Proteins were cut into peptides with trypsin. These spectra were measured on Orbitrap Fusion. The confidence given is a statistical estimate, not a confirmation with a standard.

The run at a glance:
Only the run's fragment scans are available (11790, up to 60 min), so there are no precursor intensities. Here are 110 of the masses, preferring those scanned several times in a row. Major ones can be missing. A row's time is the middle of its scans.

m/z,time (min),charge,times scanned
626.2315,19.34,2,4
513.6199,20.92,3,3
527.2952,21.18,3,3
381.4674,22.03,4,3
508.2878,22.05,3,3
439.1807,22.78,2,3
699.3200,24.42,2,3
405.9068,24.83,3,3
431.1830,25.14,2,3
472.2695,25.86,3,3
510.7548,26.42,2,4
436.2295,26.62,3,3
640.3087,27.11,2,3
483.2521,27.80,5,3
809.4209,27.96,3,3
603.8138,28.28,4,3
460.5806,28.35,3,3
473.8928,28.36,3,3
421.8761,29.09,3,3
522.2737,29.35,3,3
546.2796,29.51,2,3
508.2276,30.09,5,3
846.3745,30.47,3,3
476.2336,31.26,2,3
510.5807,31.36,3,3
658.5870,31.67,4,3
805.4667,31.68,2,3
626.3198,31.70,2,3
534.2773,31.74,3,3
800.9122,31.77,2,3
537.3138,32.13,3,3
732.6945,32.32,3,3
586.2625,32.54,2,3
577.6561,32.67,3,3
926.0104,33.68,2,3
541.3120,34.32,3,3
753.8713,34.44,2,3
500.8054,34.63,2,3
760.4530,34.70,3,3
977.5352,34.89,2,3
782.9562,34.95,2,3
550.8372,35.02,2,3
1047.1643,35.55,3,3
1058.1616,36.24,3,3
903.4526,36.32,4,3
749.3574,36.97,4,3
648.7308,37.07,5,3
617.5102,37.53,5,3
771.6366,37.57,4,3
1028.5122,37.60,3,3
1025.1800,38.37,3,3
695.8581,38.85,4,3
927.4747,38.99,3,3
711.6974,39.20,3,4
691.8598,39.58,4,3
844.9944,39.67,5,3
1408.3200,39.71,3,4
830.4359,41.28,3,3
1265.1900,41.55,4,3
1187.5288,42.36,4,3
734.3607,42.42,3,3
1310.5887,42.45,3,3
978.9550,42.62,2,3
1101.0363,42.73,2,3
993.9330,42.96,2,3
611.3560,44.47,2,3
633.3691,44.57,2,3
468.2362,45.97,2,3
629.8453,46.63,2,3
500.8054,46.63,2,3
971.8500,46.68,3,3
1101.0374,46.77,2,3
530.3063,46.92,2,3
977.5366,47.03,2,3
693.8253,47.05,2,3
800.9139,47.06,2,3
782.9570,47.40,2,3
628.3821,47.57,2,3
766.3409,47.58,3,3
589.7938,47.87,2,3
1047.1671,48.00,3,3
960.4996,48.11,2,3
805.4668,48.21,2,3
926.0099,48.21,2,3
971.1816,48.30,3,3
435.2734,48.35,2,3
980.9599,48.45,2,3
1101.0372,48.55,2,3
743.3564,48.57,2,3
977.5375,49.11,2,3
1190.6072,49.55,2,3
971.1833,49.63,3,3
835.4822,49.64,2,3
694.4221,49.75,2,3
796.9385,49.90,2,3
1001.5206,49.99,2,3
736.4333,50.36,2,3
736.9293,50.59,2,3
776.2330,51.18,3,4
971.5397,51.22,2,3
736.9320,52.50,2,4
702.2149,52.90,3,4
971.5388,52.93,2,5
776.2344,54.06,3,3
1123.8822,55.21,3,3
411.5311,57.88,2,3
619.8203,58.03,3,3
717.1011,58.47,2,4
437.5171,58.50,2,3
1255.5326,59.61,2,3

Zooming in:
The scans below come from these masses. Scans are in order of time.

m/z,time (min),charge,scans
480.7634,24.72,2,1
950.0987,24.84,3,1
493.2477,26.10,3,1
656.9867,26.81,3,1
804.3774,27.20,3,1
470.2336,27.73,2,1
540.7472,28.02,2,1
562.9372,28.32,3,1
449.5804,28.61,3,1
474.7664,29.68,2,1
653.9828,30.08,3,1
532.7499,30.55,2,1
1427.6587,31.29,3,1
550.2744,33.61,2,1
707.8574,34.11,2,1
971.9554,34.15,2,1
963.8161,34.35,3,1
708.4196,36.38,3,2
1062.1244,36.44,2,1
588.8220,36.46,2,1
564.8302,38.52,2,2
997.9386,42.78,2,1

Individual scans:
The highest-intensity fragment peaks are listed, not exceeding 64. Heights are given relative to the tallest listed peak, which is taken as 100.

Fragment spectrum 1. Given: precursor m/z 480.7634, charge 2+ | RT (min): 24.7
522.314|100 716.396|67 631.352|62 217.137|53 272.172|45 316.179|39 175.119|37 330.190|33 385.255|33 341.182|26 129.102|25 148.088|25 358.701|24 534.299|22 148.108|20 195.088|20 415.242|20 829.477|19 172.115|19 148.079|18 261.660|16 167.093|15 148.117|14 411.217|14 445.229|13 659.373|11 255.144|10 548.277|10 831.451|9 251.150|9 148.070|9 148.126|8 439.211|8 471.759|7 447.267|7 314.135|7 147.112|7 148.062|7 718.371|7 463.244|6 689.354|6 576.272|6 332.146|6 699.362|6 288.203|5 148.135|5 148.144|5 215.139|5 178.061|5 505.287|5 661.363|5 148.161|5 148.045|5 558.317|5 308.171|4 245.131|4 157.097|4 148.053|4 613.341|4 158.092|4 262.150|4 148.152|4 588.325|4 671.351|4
Putative IDs:
* MLGHHLPR (99%)
Labelled peaks: 158.092 y1-NH3, 167.093 int GH-CO, 175.119 y1, 195.088 int GH, 217.137 a2, 245.131 b2, 251.150 int HL, 255.144 y2-NH3, 261.660 y4++, 272.172 y2, 308.171 int LGH, 330.190 y5++, 332.146 int GHH, 358.701 y6++, 385.255 y3, 411.217 a4, 415.242 y7++, 439.211 b4, 445.229 int LGHH, 471.759 p-H2O++, 505.287 y4-NH3, 522.314 y4, 548.277 a5, 576.272 b5, 659.373 y5, 661.363 a6, 689.354 b6, 699.362 y6-NH3, 716.396 y6, 829.477 y7

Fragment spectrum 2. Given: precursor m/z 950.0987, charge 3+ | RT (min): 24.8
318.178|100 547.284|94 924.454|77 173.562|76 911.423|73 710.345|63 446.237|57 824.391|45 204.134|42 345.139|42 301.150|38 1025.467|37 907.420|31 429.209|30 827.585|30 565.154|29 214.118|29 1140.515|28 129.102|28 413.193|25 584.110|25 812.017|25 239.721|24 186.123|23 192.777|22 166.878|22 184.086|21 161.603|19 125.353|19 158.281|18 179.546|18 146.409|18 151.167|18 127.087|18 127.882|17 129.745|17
Putative IDs:
* GPDKQNANVTENVNNNNNSNYTQNGK (90%)
Labelled peaks: 127.087 a2, 129.102 y1-H2O, 186.123 y2-H2O, 204.134 y2, 214.118 int NV, 301.150 y3-NH3, 318.178 y3, 345.139 int TEN, 413.193 b8++, 429.209 y4-NH3, 446.237 y4, 547.284 y5, 710.345 y6, 824.391 y7, 907.420 b9-NH3, 911.423 y8, 924.454 b9, 1025.467 y9

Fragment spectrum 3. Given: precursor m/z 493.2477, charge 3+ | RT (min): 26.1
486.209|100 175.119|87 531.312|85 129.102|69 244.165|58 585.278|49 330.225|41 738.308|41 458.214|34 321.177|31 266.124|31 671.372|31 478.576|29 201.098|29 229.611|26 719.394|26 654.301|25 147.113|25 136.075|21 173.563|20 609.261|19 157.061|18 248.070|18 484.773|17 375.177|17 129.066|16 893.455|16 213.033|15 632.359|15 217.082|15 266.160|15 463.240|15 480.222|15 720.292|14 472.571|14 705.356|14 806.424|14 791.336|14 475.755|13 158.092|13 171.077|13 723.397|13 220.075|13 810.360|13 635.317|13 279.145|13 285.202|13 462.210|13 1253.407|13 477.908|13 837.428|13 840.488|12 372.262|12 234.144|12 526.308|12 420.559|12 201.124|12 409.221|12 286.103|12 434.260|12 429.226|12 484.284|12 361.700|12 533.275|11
Putative IDs:
* HQGYVSSSTPISSK (99%)
Labelled peaks: 129.102 y1-H2O, 136.075 immonium Y, 147.113 y1, 234.144 y2, 266.124 b2, 266.160 y5++, 321.177 y3, 434.260 y4, 458.214 a4, 486.209 b4, 531.312 y5, 585.278 b5, 632.359 y6, 654.301 b6-H2O, 719.394 y7, 806.424 y8, 893.455 y9

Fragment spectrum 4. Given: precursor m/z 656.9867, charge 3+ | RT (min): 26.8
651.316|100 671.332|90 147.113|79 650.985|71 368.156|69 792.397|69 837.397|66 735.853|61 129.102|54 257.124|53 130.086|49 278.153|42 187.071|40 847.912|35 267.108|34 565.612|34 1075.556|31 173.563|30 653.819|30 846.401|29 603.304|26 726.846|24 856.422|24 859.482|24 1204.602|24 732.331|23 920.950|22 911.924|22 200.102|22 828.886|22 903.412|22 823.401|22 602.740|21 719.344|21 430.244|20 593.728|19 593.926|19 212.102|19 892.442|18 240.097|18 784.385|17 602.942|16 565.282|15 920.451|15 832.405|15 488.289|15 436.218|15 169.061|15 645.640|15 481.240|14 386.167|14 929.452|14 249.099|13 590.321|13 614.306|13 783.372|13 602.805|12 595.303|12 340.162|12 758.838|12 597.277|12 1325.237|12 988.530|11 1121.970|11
Putative IDs:
* EGAQLEHESEGGRTPLMK (99%)
Labelled peaks: 129.102 y1-H2O, 130.086 y1-NH3, 147.113 y1, 169.061 b2-H2O, 187.071 b2, 200.102 int AQ, 240.097 b3-H2O, 249.099 int EH-H2O, 257.124 int GAQ, 267.108 int EH, 278.153 y2, 368.156 b4-H2O, 386.167 b4, 430.244 y8++, 481.240 b5-H2O, 488.289 y4, 602.805 y11++, 650.985 p-H2O+++, 651.316 p-NH3+++, 671.332 y12++, 726.846 y13-H2O++, 732.331 b14-H2O++, 735.853 y13++, 792.397 y14++, 837.397 b16-H2O++, 846.401 b16++, 847.912 y15-NH3++, 856.422 y15++, 859.482 y8, 903.412 b17-NH3++, 911.924 b17++, 920.451 y17++, 920.950 y17++ 13C, 988.530 y9, 1075.556 y10, 1204.602 y11

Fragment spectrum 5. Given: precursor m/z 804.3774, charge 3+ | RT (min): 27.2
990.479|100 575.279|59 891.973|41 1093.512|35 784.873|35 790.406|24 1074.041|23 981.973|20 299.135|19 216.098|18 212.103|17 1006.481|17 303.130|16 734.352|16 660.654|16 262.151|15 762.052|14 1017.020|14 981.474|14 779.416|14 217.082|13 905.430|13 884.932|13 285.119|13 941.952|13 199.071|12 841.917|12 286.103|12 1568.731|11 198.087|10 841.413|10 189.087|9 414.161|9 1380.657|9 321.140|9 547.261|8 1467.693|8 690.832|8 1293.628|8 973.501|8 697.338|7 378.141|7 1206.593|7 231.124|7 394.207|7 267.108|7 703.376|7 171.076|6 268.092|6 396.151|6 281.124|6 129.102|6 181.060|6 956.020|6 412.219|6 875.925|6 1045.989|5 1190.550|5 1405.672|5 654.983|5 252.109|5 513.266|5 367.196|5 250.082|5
Putative IDs:
* ESSQPNSLTSSSISTDSKPSESR (99%)
Labelled peaks: 189.087 a2, 198.087 int SQ-H2O, 199.071 b2-H2O, 212.103 int PN, 216.098 int SQ, 217.082 b2, 262.151 y2, 281.124 int PNS-H2O, 285.119 int SSQ-H2O, 286.103 b3-H2O, 299.135 int PNS, 303.130 int SSQ, 412.219 int PNSL, 414.161 b4-H2O, 513.266 int PNSLT, 547.261 y10++, 575.279 y5, 690.832 y13++, 703.376 y6, 734.352 y14++, 784.873 y15++, 790.406 y7, 841.413 y16++, 841.917 y16++ 13C, 875.925 y17-H2O++, 884.932 y17++, 905.430 y8, 941.952 y18++, 981.474 y19-H2O++, 981.973 y19-NH3++, 990.479 y19++, 1006.481 y9, 1045.989 y20-NH3++, 1093.512 y10, 1206.593 y11, 1293.628 y12, 1380.657 y13, 1467.693 y14, 1568.731 y15

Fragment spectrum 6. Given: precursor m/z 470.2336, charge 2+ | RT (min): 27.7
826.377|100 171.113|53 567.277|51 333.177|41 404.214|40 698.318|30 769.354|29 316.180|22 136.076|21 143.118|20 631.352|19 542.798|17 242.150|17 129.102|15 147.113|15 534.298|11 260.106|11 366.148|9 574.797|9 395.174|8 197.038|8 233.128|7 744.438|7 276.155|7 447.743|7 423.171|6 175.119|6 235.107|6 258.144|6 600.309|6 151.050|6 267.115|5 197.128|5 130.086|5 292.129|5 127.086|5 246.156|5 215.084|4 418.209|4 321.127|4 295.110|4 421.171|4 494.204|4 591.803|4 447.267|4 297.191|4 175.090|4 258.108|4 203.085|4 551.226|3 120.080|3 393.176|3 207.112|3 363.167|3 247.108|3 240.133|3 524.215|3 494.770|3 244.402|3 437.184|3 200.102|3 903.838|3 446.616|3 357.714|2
Putative IDs:
* LGAMYAGEK (99%)
Labelled peaks: 129.102 y1-H2O, 130.086 y1-NH3, 136.076 immonium Y, 143.118 a2, 147.113 y1, 171.113 b2, 175.090 int AM-CO, 203.085 int AM, 207.112 int YA-CO, 235.107 int YA, 242.150 b3, 258.108 int AGE, 258.144 y2-H2O, 260.106 int GAM, 267.115 int MY-CO, 276.155 y2, 292.129 int YAG, 295.110 int MY, 333.177 y3, 366.148 int AMY, 404.214 y4, 421.171 int YAGE, 423.171 int GAMY, 437.184 int AMYA, 567.277 y5, 698.318 y6, 769.354 y7, 826.377 y8

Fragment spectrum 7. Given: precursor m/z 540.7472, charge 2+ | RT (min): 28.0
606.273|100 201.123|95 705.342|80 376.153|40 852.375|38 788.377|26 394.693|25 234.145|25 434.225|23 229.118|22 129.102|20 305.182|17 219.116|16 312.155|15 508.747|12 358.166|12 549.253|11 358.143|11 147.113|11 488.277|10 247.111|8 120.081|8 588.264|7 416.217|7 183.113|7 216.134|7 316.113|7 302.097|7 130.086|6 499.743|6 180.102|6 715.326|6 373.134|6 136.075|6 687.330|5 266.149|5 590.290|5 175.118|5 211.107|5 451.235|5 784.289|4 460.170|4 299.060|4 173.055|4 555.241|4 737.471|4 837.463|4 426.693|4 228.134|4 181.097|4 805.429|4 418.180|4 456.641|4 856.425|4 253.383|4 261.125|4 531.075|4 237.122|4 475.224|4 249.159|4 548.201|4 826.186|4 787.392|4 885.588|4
Putative IDs:
* DLM(ox)VGDEASK (99%)
Labelled peaks: 129.102 y1-H2O, 130.086 y1-NH3, 147.113 y1, 173.055 int GD, 201.123 a2, 211.107 b2-H2O, 216.134 y2-H2O, 219.116 int M(ox)V-CO, 229.118 b2, 234.145 y2, 247.111 int M(ox)V, 261.125 int LM(ox), 302.097 int GDE, 305.182 y3, 312.155 b3-CH4SO, 316.113 int DEA, 358.143 b3-H2O, 373.134 int GDEA, 376.153 b3, 394.693 y8-CH4SO++, 416.217 y4-H2O, 418.180 y8-NH3++, 426.693 y8++, 434.225 y4, 475.224 b4, 508.747 p-CH4SO++, 549.253 y5, 588.264 y6-H2O, 606.273 y6, 687.330 y7-H2O, 705.342 y7, 788.377 y8-CH4SO, 852.375 y8

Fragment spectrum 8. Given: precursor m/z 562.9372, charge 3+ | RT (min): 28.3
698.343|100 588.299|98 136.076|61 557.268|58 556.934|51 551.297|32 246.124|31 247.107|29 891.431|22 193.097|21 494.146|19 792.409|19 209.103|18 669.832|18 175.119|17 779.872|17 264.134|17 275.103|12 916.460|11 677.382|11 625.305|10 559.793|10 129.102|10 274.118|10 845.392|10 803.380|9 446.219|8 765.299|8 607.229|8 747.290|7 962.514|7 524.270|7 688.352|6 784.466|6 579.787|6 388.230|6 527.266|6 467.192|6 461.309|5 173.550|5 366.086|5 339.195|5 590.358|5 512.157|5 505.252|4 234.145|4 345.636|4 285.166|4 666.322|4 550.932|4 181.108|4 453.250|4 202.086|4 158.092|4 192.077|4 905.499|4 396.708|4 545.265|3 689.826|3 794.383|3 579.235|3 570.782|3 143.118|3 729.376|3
Putative IDs:
* QYGYGARPQDYGGVR (99%)
Labelled peaks: 136.076 immonium Y, 158.092 y1-NH3, 175.119 y1, 264.134 a2, 274.118 b2-H2O, 275.103 b2-NH3, 285.166 int GAR, 388.230 y4, 446.219 y8++, 524.270 y9++, 551.297 y5, 556.934 p-H2O+++, 557.268 p-NH3+++, 559.793 y10++, 579.787 y11-NH3++, 588.299 y11++, 666.322 y6, 669.832 y12++, 689.826 y13-NH3++, 698.343 y13++, 779.872 y14++, 794.383 y7, 891.431 y8

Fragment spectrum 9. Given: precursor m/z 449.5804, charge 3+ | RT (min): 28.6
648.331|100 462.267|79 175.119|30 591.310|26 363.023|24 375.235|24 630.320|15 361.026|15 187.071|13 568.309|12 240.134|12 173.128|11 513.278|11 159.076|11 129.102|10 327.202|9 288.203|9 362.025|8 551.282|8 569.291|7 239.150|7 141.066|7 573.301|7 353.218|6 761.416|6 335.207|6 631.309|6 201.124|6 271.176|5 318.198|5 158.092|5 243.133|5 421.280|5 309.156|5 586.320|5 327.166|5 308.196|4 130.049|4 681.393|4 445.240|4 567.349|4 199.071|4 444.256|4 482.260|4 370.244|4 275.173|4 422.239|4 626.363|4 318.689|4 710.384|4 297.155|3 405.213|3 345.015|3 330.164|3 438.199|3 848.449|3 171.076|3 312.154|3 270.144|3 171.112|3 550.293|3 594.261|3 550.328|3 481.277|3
Putative IDs:
* QKLESLGESSLR (99%)
Labelled peaks: 158.092 y1-NH3, 159.076 int GE-CO, 171.112 int LG, 173.128 int SL-CO, 175.119 y1, 187.071 int GE, 201.124 int SL, 239.150 b2-H2O, 240.134 b2-NH3, 243.133 int LE, 271.176 y2-NH3, 288.203 y2, 312.154 int LES-H2O, 330.164 int LES, 353.218 b3-NH3, 370.244 b3, 375.235 y3, 444.256 y4-H2O, 445.240 y4-NH3, 462.267 y4, 481.277 b4-H2O, 482.260 b4-NH3, 568.309 b5-H2O, 569.291 b5-NH3, 573.301 y5-H2O, 586.320 b5, 591.310 y5, 630.320 y6-H2O, 631.309 y6-NH3, 648.331 y6, 681.393 b6-H2O, 761.416 y7, 848.449 y8

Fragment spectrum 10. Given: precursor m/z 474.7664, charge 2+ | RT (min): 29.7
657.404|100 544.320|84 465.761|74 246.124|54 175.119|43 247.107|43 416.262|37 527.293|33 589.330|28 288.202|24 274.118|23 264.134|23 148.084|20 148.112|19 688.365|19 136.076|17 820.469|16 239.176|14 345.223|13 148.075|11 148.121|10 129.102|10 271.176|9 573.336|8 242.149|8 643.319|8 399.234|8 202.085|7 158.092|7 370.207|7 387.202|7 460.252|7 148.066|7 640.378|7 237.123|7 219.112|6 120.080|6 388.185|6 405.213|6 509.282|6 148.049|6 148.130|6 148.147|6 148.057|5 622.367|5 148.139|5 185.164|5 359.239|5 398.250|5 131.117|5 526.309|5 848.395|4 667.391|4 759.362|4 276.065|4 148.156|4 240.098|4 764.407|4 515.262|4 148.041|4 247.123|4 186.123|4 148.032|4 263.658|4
Putative IDs:
* QYLQQLR (99%)
Labelled peaks: 136.076 immonium Y, 158.092 y1-NH3, 175.119 y1, 242.149 int LQ, 264.134 a2, 271.176 y2-NH3, 274.118 b2-H2O, 288.202 y2, 370.207 int LQQ, 387.202 b3-H2O, 388.185 b3-NH3, 398.250 y3-H2O, 399.234 y3-NH3, 405.213 b3, 416.262 y3, 465.761 p-H2O++, 515.262 b4-H2O, 526.309 y4-H2O, 527.293 y4-NH3, 544.320 y4, 640.378 y5-NH3, 643.319 b5-H2O, 657.404 y5, 820.469 y6

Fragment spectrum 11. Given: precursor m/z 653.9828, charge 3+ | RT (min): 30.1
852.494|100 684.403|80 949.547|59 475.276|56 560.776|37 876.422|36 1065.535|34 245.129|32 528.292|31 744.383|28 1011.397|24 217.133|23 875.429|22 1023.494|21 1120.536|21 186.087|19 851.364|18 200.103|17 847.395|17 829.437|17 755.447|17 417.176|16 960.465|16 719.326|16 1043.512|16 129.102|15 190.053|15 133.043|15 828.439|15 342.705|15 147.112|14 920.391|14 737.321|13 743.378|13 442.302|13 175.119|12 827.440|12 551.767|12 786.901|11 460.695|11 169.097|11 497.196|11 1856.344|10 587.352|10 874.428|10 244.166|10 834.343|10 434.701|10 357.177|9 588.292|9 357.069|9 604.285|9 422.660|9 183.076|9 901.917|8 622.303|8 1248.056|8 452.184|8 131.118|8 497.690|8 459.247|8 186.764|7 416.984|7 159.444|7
Putative IDs:
* QIHNEDNC(cam)PPAPAEVLR (99%)
Labelled peaks: 133.043 immonium C(cam), 175.119 y1, 342.705 y6++, 417.176 b7-H2O++, 475.276 y9++, 497.196 b8-H2O++, 497.690 b8-NH3++, 587.352 y5, 604.285 b5-H2O, 684.403 y6, 737.321 b6, 755.447 y7, 834.343 b7-NH3, 851.364 b7, 852.494 y8, 949.547 y9, 1011.397 b8

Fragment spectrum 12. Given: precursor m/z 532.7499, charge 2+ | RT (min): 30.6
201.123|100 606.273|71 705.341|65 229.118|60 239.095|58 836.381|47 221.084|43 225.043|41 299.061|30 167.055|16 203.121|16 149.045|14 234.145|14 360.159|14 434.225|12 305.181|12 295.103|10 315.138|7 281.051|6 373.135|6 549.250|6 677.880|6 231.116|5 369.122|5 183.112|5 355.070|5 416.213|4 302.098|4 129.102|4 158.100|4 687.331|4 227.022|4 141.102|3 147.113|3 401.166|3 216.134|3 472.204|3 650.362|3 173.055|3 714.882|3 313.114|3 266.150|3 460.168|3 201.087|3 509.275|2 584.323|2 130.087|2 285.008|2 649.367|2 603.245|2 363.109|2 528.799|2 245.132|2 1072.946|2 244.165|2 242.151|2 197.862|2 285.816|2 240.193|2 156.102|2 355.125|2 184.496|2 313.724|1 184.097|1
Compared with scan 7, the neutral mass is about 15.99 Da lighter. Recurring here: scan 7's b2, y1, y2, y3, y4, y5, y6 and y7. Shifted by that mass: scan 7's b3 to 360.159, y8 to 836.381.
Putative IDs:
* DLMVGDEASK (99%)
Labelled peaks: 129.102 y1-H2O, 130.087 y1-NH3, 147.113 y1, 173.055 int GD, 201.087 int EA, 201.123 a2, 203.121 int MV-CO, 216.134 y2-H2O, 229.118 b2, 231.116 int MV, 234.145 y2, 245.132 int LM, 302.098 int GDE, 305.181 y3, 360.159 b3, 373.135 int GDEA, 401.166 int VGDE, 416.213 y4-H2O, 434.225 y4, 549.250 y5, 606.273 y6, 687.331 y7-H2O, 705.341 y7, 836.381 y8

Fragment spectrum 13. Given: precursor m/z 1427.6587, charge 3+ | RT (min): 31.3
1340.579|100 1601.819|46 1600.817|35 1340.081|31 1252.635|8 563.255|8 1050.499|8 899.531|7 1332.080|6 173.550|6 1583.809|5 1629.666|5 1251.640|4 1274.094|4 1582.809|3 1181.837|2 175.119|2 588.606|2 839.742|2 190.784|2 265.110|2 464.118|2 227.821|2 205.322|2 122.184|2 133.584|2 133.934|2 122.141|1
Putative IDs: no confident match

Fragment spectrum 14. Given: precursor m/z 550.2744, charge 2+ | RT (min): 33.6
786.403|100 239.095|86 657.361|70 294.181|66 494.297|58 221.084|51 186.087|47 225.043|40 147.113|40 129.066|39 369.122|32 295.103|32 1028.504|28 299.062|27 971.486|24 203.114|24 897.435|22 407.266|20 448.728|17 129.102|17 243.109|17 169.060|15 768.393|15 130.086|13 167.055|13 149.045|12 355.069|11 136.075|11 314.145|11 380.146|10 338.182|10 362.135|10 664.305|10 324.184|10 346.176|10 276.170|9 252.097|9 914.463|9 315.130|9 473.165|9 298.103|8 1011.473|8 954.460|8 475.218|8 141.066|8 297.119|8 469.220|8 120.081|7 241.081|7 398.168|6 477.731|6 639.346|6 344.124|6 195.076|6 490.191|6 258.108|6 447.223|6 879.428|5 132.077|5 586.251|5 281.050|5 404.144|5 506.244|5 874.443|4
Putative IDs:
* AGGQEYSLFK (99%)
Labelled peaks: 120.081 immonium F, 129.066 b2, 129.102 y1-H2O, 130.086 y1-NH3, 136.075 immonium Y, 147.113 y1, 186.087 b3, 243.109 int GGQ, 258.108 int QE, 276.170 y2-H2O, 294.181 y2, 297.119 b4-NH3, 314.145 b4, 315.130 int GQE, 362.135 int EYS-H2O, 380.146 int EYS, 407.266 y3, 448.728 y7-H2O++, 477.731 y8-NH3++, 494.297 y4, 506.244 y9-NH3++, 639.346 y5-H2O, 657.361 y5, 768.393 y6-H2O, 786.403 y6, 897.435 y7-NH3, 914.463 y7, 954.460 y8-NH3, 971.486 y8, 1011.473 y9-NH3, 1028.504 y9

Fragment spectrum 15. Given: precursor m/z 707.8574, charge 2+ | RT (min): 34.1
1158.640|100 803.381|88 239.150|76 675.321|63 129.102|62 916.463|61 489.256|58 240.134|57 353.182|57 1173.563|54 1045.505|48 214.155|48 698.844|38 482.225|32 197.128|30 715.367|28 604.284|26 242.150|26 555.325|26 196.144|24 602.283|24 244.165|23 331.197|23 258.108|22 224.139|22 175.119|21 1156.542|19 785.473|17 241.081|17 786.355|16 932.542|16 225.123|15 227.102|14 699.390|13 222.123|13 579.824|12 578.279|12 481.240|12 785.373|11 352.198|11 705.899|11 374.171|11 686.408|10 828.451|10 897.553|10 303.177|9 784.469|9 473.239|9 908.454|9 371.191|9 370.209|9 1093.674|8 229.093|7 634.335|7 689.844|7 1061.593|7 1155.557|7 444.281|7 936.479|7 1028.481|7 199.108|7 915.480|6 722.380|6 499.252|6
Putative IDs:
* QLQELQADWQR (99%)
Labelled peaks: 175.119 y1, 214.155 a2, 224.139 b2-H2O, 225.123 b2-NH3, 242.150 b2, 258.108 int QE, 303.177 y2, 352.198 b3-H2O, 353.182 b3-NH3, 370.209 b3, 371.191 int LQE, 481.240 b4-H2O, 482.225 b4-NH3, 489.256 y3, 499.252 b4, 578.279 y9-H2O++, 604.284 y4, 675.321 y5, 722.380 b6-H2O, 785.373 y6-H2O, 786.355 y6-NH3, 803.381 y6, 908.454 b8-H2O, 916.463 y7, 1028.481 y8-NH3, 1045.505 y8, 1155.557 y9-H2O, 1156.542 y9-NH3, 1173.563 y9

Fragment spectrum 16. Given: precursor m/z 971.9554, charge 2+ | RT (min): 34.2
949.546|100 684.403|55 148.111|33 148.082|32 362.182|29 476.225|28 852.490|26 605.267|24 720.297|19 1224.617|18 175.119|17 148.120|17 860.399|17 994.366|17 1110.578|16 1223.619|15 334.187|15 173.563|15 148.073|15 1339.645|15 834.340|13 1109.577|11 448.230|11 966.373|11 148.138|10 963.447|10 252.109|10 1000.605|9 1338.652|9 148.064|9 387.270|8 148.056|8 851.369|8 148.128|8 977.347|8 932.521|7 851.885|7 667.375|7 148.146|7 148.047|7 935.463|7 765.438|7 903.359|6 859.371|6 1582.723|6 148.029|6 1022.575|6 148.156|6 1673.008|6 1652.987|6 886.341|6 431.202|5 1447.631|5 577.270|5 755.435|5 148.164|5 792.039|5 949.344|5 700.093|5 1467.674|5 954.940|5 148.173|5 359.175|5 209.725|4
Relative to scan 11, the neutral mass is about 17.03 Da lighter. The peaks in common include that scan's y1, y6, y7, y8 and y9. Moved by the same mass: scan 11's b6 to 720.297, b7 to 834.340, b8 to 994.366.
Putative IDs:
* (pyro)-QIHNEDNC(cam)PPAPAEVLR (99%)
Labelled peaks: 175.119 y1, 252.109 int HN, 334.187 a3, 362.182 b3, 387.270 y3, 448.230 a4, 476.225 b4, 577.270 a5, 605.267 b5, 667.375 y6-NH3, 684.403 y6, 720.297 b6, 755.435 y7, 834.340 b7, 852.490 y8, 932.521 y9-NH3, 949.546 y9, 963.447 p-NH3++, 966.373 a8, 977.347 b8-NH3, 994.366 b8, 1109.577 y10, 1223.619 y11, 1224.617 y11 13C, 1338.652 y12, 1339.645 y12 13C, 1467.674 y13

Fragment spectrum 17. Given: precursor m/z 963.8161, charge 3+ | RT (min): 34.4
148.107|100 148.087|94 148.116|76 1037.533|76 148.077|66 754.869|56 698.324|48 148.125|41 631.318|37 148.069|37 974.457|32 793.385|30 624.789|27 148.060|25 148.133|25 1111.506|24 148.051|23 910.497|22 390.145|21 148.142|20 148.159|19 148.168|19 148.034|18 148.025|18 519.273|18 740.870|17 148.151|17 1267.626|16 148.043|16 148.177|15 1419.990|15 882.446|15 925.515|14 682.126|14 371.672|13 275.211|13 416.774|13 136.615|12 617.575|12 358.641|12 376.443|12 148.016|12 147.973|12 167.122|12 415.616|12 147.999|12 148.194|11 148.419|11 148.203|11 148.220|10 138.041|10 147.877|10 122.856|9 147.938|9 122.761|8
Putative IDs:
* YLRAEPEDHHFLLTEPPLNTPENR at M+1 (90%)
Labelled peaks: 519.273 y9++, 624.789 b10++, 698.324 b11++, 754.869 b12++, 974.457 b8, 1037.533 y9, 1111.506 b9, 1267.626 y11

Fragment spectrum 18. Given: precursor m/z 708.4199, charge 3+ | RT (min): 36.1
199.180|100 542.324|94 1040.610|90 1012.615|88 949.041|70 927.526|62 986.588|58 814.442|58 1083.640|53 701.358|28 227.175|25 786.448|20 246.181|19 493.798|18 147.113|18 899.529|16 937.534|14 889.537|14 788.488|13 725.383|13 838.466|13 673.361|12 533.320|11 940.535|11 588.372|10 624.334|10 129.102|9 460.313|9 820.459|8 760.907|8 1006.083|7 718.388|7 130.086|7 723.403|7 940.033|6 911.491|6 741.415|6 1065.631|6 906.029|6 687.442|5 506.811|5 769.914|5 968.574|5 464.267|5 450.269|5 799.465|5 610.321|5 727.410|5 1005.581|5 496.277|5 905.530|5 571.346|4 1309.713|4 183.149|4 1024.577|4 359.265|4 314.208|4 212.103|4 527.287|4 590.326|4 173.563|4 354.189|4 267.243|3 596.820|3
Putative IDs:
* LISSLREQLPPTTVQTIVK (99%)
Labelled peaks: 129.102 y1-H2O, 130.086 y1-NH3, 147.113 y1, 199.180 a2, 227.175 b2, 246.181 y2, 314.208 b3, 359.265 y3, 460.313 y4, 464.267 b8++, 493.798 y9++, 496.277 int PPTTV, 533.320 y10-H2O++, 542.324 y10++, 571.346 y5-NH3, 588.372 y5, 624.334 int PPTTVQ, 687.442 y6, 727.410 y13++, 788.488 y7, 799.465 b7, 889.537 y8, 899.529 a8, 905.530 y16++, 906.029 y16++ 13C, 927.526 b8, 940.033 y17-H2O++, 940.535 y17-NH3++, 949.041 y17++, 968.574 y9-H2O, 986.588 y9, 1005.581 y18++, 1006.083 y18++ 13C, 1012.615 a9, 1040.610 b9, 1065.631 y10-H2O, 1083.640 y10

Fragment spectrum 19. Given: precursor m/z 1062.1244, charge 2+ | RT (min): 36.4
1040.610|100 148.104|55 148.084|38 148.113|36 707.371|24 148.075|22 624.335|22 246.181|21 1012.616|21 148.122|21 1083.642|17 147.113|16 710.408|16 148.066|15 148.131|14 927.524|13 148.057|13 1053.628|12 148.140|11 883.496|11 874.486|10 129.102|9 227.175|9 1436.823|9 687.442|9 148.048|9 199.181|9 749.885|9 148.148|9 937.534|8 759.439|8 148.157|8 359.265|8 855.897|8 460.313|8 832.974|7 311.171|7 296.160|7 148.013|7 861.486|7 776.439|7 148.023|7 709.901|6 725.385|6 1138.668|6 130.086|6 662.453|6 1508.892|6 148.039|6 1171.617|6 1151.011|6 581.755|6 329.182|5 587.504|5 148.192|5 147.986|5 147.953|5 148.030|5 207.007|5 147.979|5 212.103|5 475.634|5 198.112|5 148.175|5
Same neutral mass as scan 18, at another charge and at about the same time. Recurring here: scan 18's b8, b9, y1, y2, y3, y4, y6 and y10.
Putative IDs:
* LISSLREQLPPTTVQTIVK (90%)
Labelled peaks: 129.102 y1-H2O, 130.086 y1-NH3, 147.113 y1, 199.181 a2, 227.175 b2, 246.181 y2, 296.160 int PPT, 311.171 int TVQ-H2O, 329.182 int TVQ, 359.265 y3, 460.313 y4, 624.335 int PPTTVQ, 687.442 y6, 709.901 b13-H2O++, 759.439 b14-H2O++, 874.486 b16-NH3++, 927.524 b8, 1012.616 a9, 1040.610 b9, 1083.642 y10, 1436.823 b13

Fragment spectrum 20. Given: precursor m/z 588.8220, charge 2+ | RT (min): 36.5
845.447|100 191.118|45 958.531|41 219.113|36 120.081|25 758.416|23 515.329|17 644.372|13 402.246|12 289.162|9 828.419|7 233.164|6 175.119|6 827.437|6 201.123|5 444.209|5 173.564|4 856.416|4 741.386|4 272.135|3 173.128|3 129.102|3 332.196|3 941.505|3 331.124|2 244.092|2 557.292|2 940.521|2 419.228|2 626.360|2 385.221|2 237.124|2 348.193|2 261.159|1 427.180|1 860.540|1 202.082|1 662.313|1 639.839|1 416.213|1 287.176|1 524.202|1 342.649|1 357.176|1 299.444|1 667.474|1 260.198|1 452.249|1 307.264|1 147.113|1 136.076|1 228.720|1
Putative IDs:
* AFISNELLNR (99%)
Labelled peaks: 120.081 immonium F, 173.128 int IS-CO, 175.119 y1, 191.118 a2, 201.123 int IS, 202.082 int SN, 219.113 b2, 233.164 int FI-CO, 244.092 int NE, 261.159 int FI, 272.135 y2-NH3, 289.162 y2, 331.124 int SNE, 332.196 b3, 348.193 int FIS, 357.176 int NEL, 385.221 y3-NH3, 402.246 y3, 419.228 b4, 444.209 int ISNE, 515.329 y4, 626.360 y5-H2O, 644.372 y5, 662.313 b6, 741.386 y6-NH3, 758.416 y6, 827.437 y7-H2O, 828.419 y7-NH3, 845.447 y7, 940.521 y8-H2O, 941.505 y8-NH3, 958.531 y8

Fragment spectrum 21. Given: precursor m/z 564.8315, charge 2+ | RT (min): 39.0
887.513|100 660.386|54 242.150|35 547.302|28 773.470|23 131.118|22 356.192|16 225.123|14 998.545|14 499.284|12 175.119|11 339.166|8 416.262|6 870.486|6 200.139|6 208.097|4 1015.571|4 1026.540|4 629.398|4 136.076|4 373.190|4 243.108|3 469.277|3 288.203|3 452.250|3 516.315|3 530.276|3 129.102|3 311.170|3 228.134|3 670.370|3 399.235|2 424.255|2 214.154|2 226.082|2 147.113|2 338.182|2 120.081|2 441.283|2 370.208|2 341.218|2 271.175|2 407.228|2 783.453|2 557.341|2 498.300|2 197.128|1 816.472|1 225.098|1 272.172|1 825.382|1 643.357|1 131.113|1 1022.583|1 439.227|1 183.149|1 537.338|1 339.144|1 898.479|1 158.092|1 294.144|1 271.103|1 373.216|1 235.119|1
Putative IDs:
* LQNILMQLR (99%)
Labelled peaks: 158.092 y1-NH3, 175.119 y1, 200.139 int NI-CO, 214.154 a2, 225.123 b2-NH3, 228.134 int NI, 242.150 b2, 243.108 int QN, 271.175 y2-NH3, 288.203 y2, 338.182 b3-H2O, 339.166 b3-NH3, 341.218 int NIL, 356.192 b3, 373.190 int LMQ, 399.235 y3-NH3, 416.262 y3, 441.283 a4, 452.250 b4-NH3, 469.277 b4, 530.276 y4-NH3, 547.302 y4, 643.357 y5-NH3, 660.386 y5, 773.470 y6, 870.486 y7-NH3, 887.513 y7, 998.545 y8-NH3, 1015.571 y8

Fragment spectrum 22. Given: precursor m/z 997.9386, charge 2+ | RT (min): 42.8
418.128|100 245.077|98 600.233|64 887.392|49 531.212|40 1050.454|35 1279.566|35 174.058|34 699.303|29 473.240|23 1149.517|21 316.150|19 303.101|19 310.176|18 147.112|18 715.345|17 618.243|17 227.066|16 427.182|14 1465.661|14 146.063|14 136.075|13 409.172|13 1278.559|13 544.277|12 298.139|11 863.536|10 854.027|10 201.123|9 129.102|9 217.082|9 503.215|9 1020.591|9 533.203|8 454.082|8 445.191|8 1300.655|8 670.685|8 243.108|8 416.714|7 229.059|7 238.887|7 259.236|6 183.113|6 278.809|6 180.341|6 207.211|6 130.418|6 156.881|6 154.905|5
Putative IDs:
* (ac)-MEDLSVEVYGDNGAYYK (99%)
Labelled peaks: 129.102 y1-H2O, 136.075 immonium Y, 146.063 a1, 147.112 y1, 174.058 b1, 183.113 int LS-H2O, 201.123 int LS, 217.082 int ED-CO, 227.066 int ED-H2O, 243.108 int NGA, 245.077 int ED, 298.139 int DLS-H2O, 303.101 b2, 310.176 y2, 316.150 int DLS, 418.128 b3, 445.191 int EDLS, 473.240 y3, 503.215 a4, 531.212 b4, 544.277 y4, 600.233 b5-H2O, 618.243 b5, 699.303 b6-H2O, 715.345 y6, 887.392 y8, 1050.454 y9, 1149.517 y10, 1278.559 y11

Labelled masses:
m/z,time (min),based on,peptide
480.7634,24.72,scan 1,MLGHHLPR
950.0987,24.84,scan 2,GPDKQNANVTENVNNNNNSNYTQNGK
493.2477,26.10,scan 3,HQGYVSSSTPISSK
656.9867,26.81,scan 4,EGAQLEHESEGGRTPLMK
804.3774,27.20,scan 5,ESSQPNSLTSSSISTDSKPSESR
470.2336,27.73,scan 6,LGAMYAGEK
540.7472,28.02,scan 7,DLM(ox)VGDEASK
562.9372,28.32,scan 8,QYGYGARPQDYGGVR
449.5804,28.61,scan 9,QKLESLGESSLR
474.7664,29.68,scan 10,QYLQQLR
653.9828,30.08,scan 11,QIHNEDNC(cam)PPAPAEVLR
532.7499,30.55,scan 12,DLMVGDEASK
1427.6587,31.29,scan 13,no label
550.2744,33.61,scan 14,AGGQEYSLFK
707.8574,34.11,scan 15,QLQELQADWQR
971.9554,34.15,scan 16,(pyro)-QIHNEDNC(cam)PPAPAEVLR
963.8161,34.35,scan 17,YLRAEPEDHHFLLTEPPLNTPENR at M+1
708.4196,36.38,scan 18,LISSLREQLPPTTVQTIVK
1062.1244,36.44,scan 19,LISSLREQLPPTTVQTIVK
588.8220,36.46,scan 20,AFISNELLNR
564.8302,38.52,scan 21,LQNILMQLR
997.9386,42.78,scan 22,(ac)-MEDLSVEVYGDNGAYYK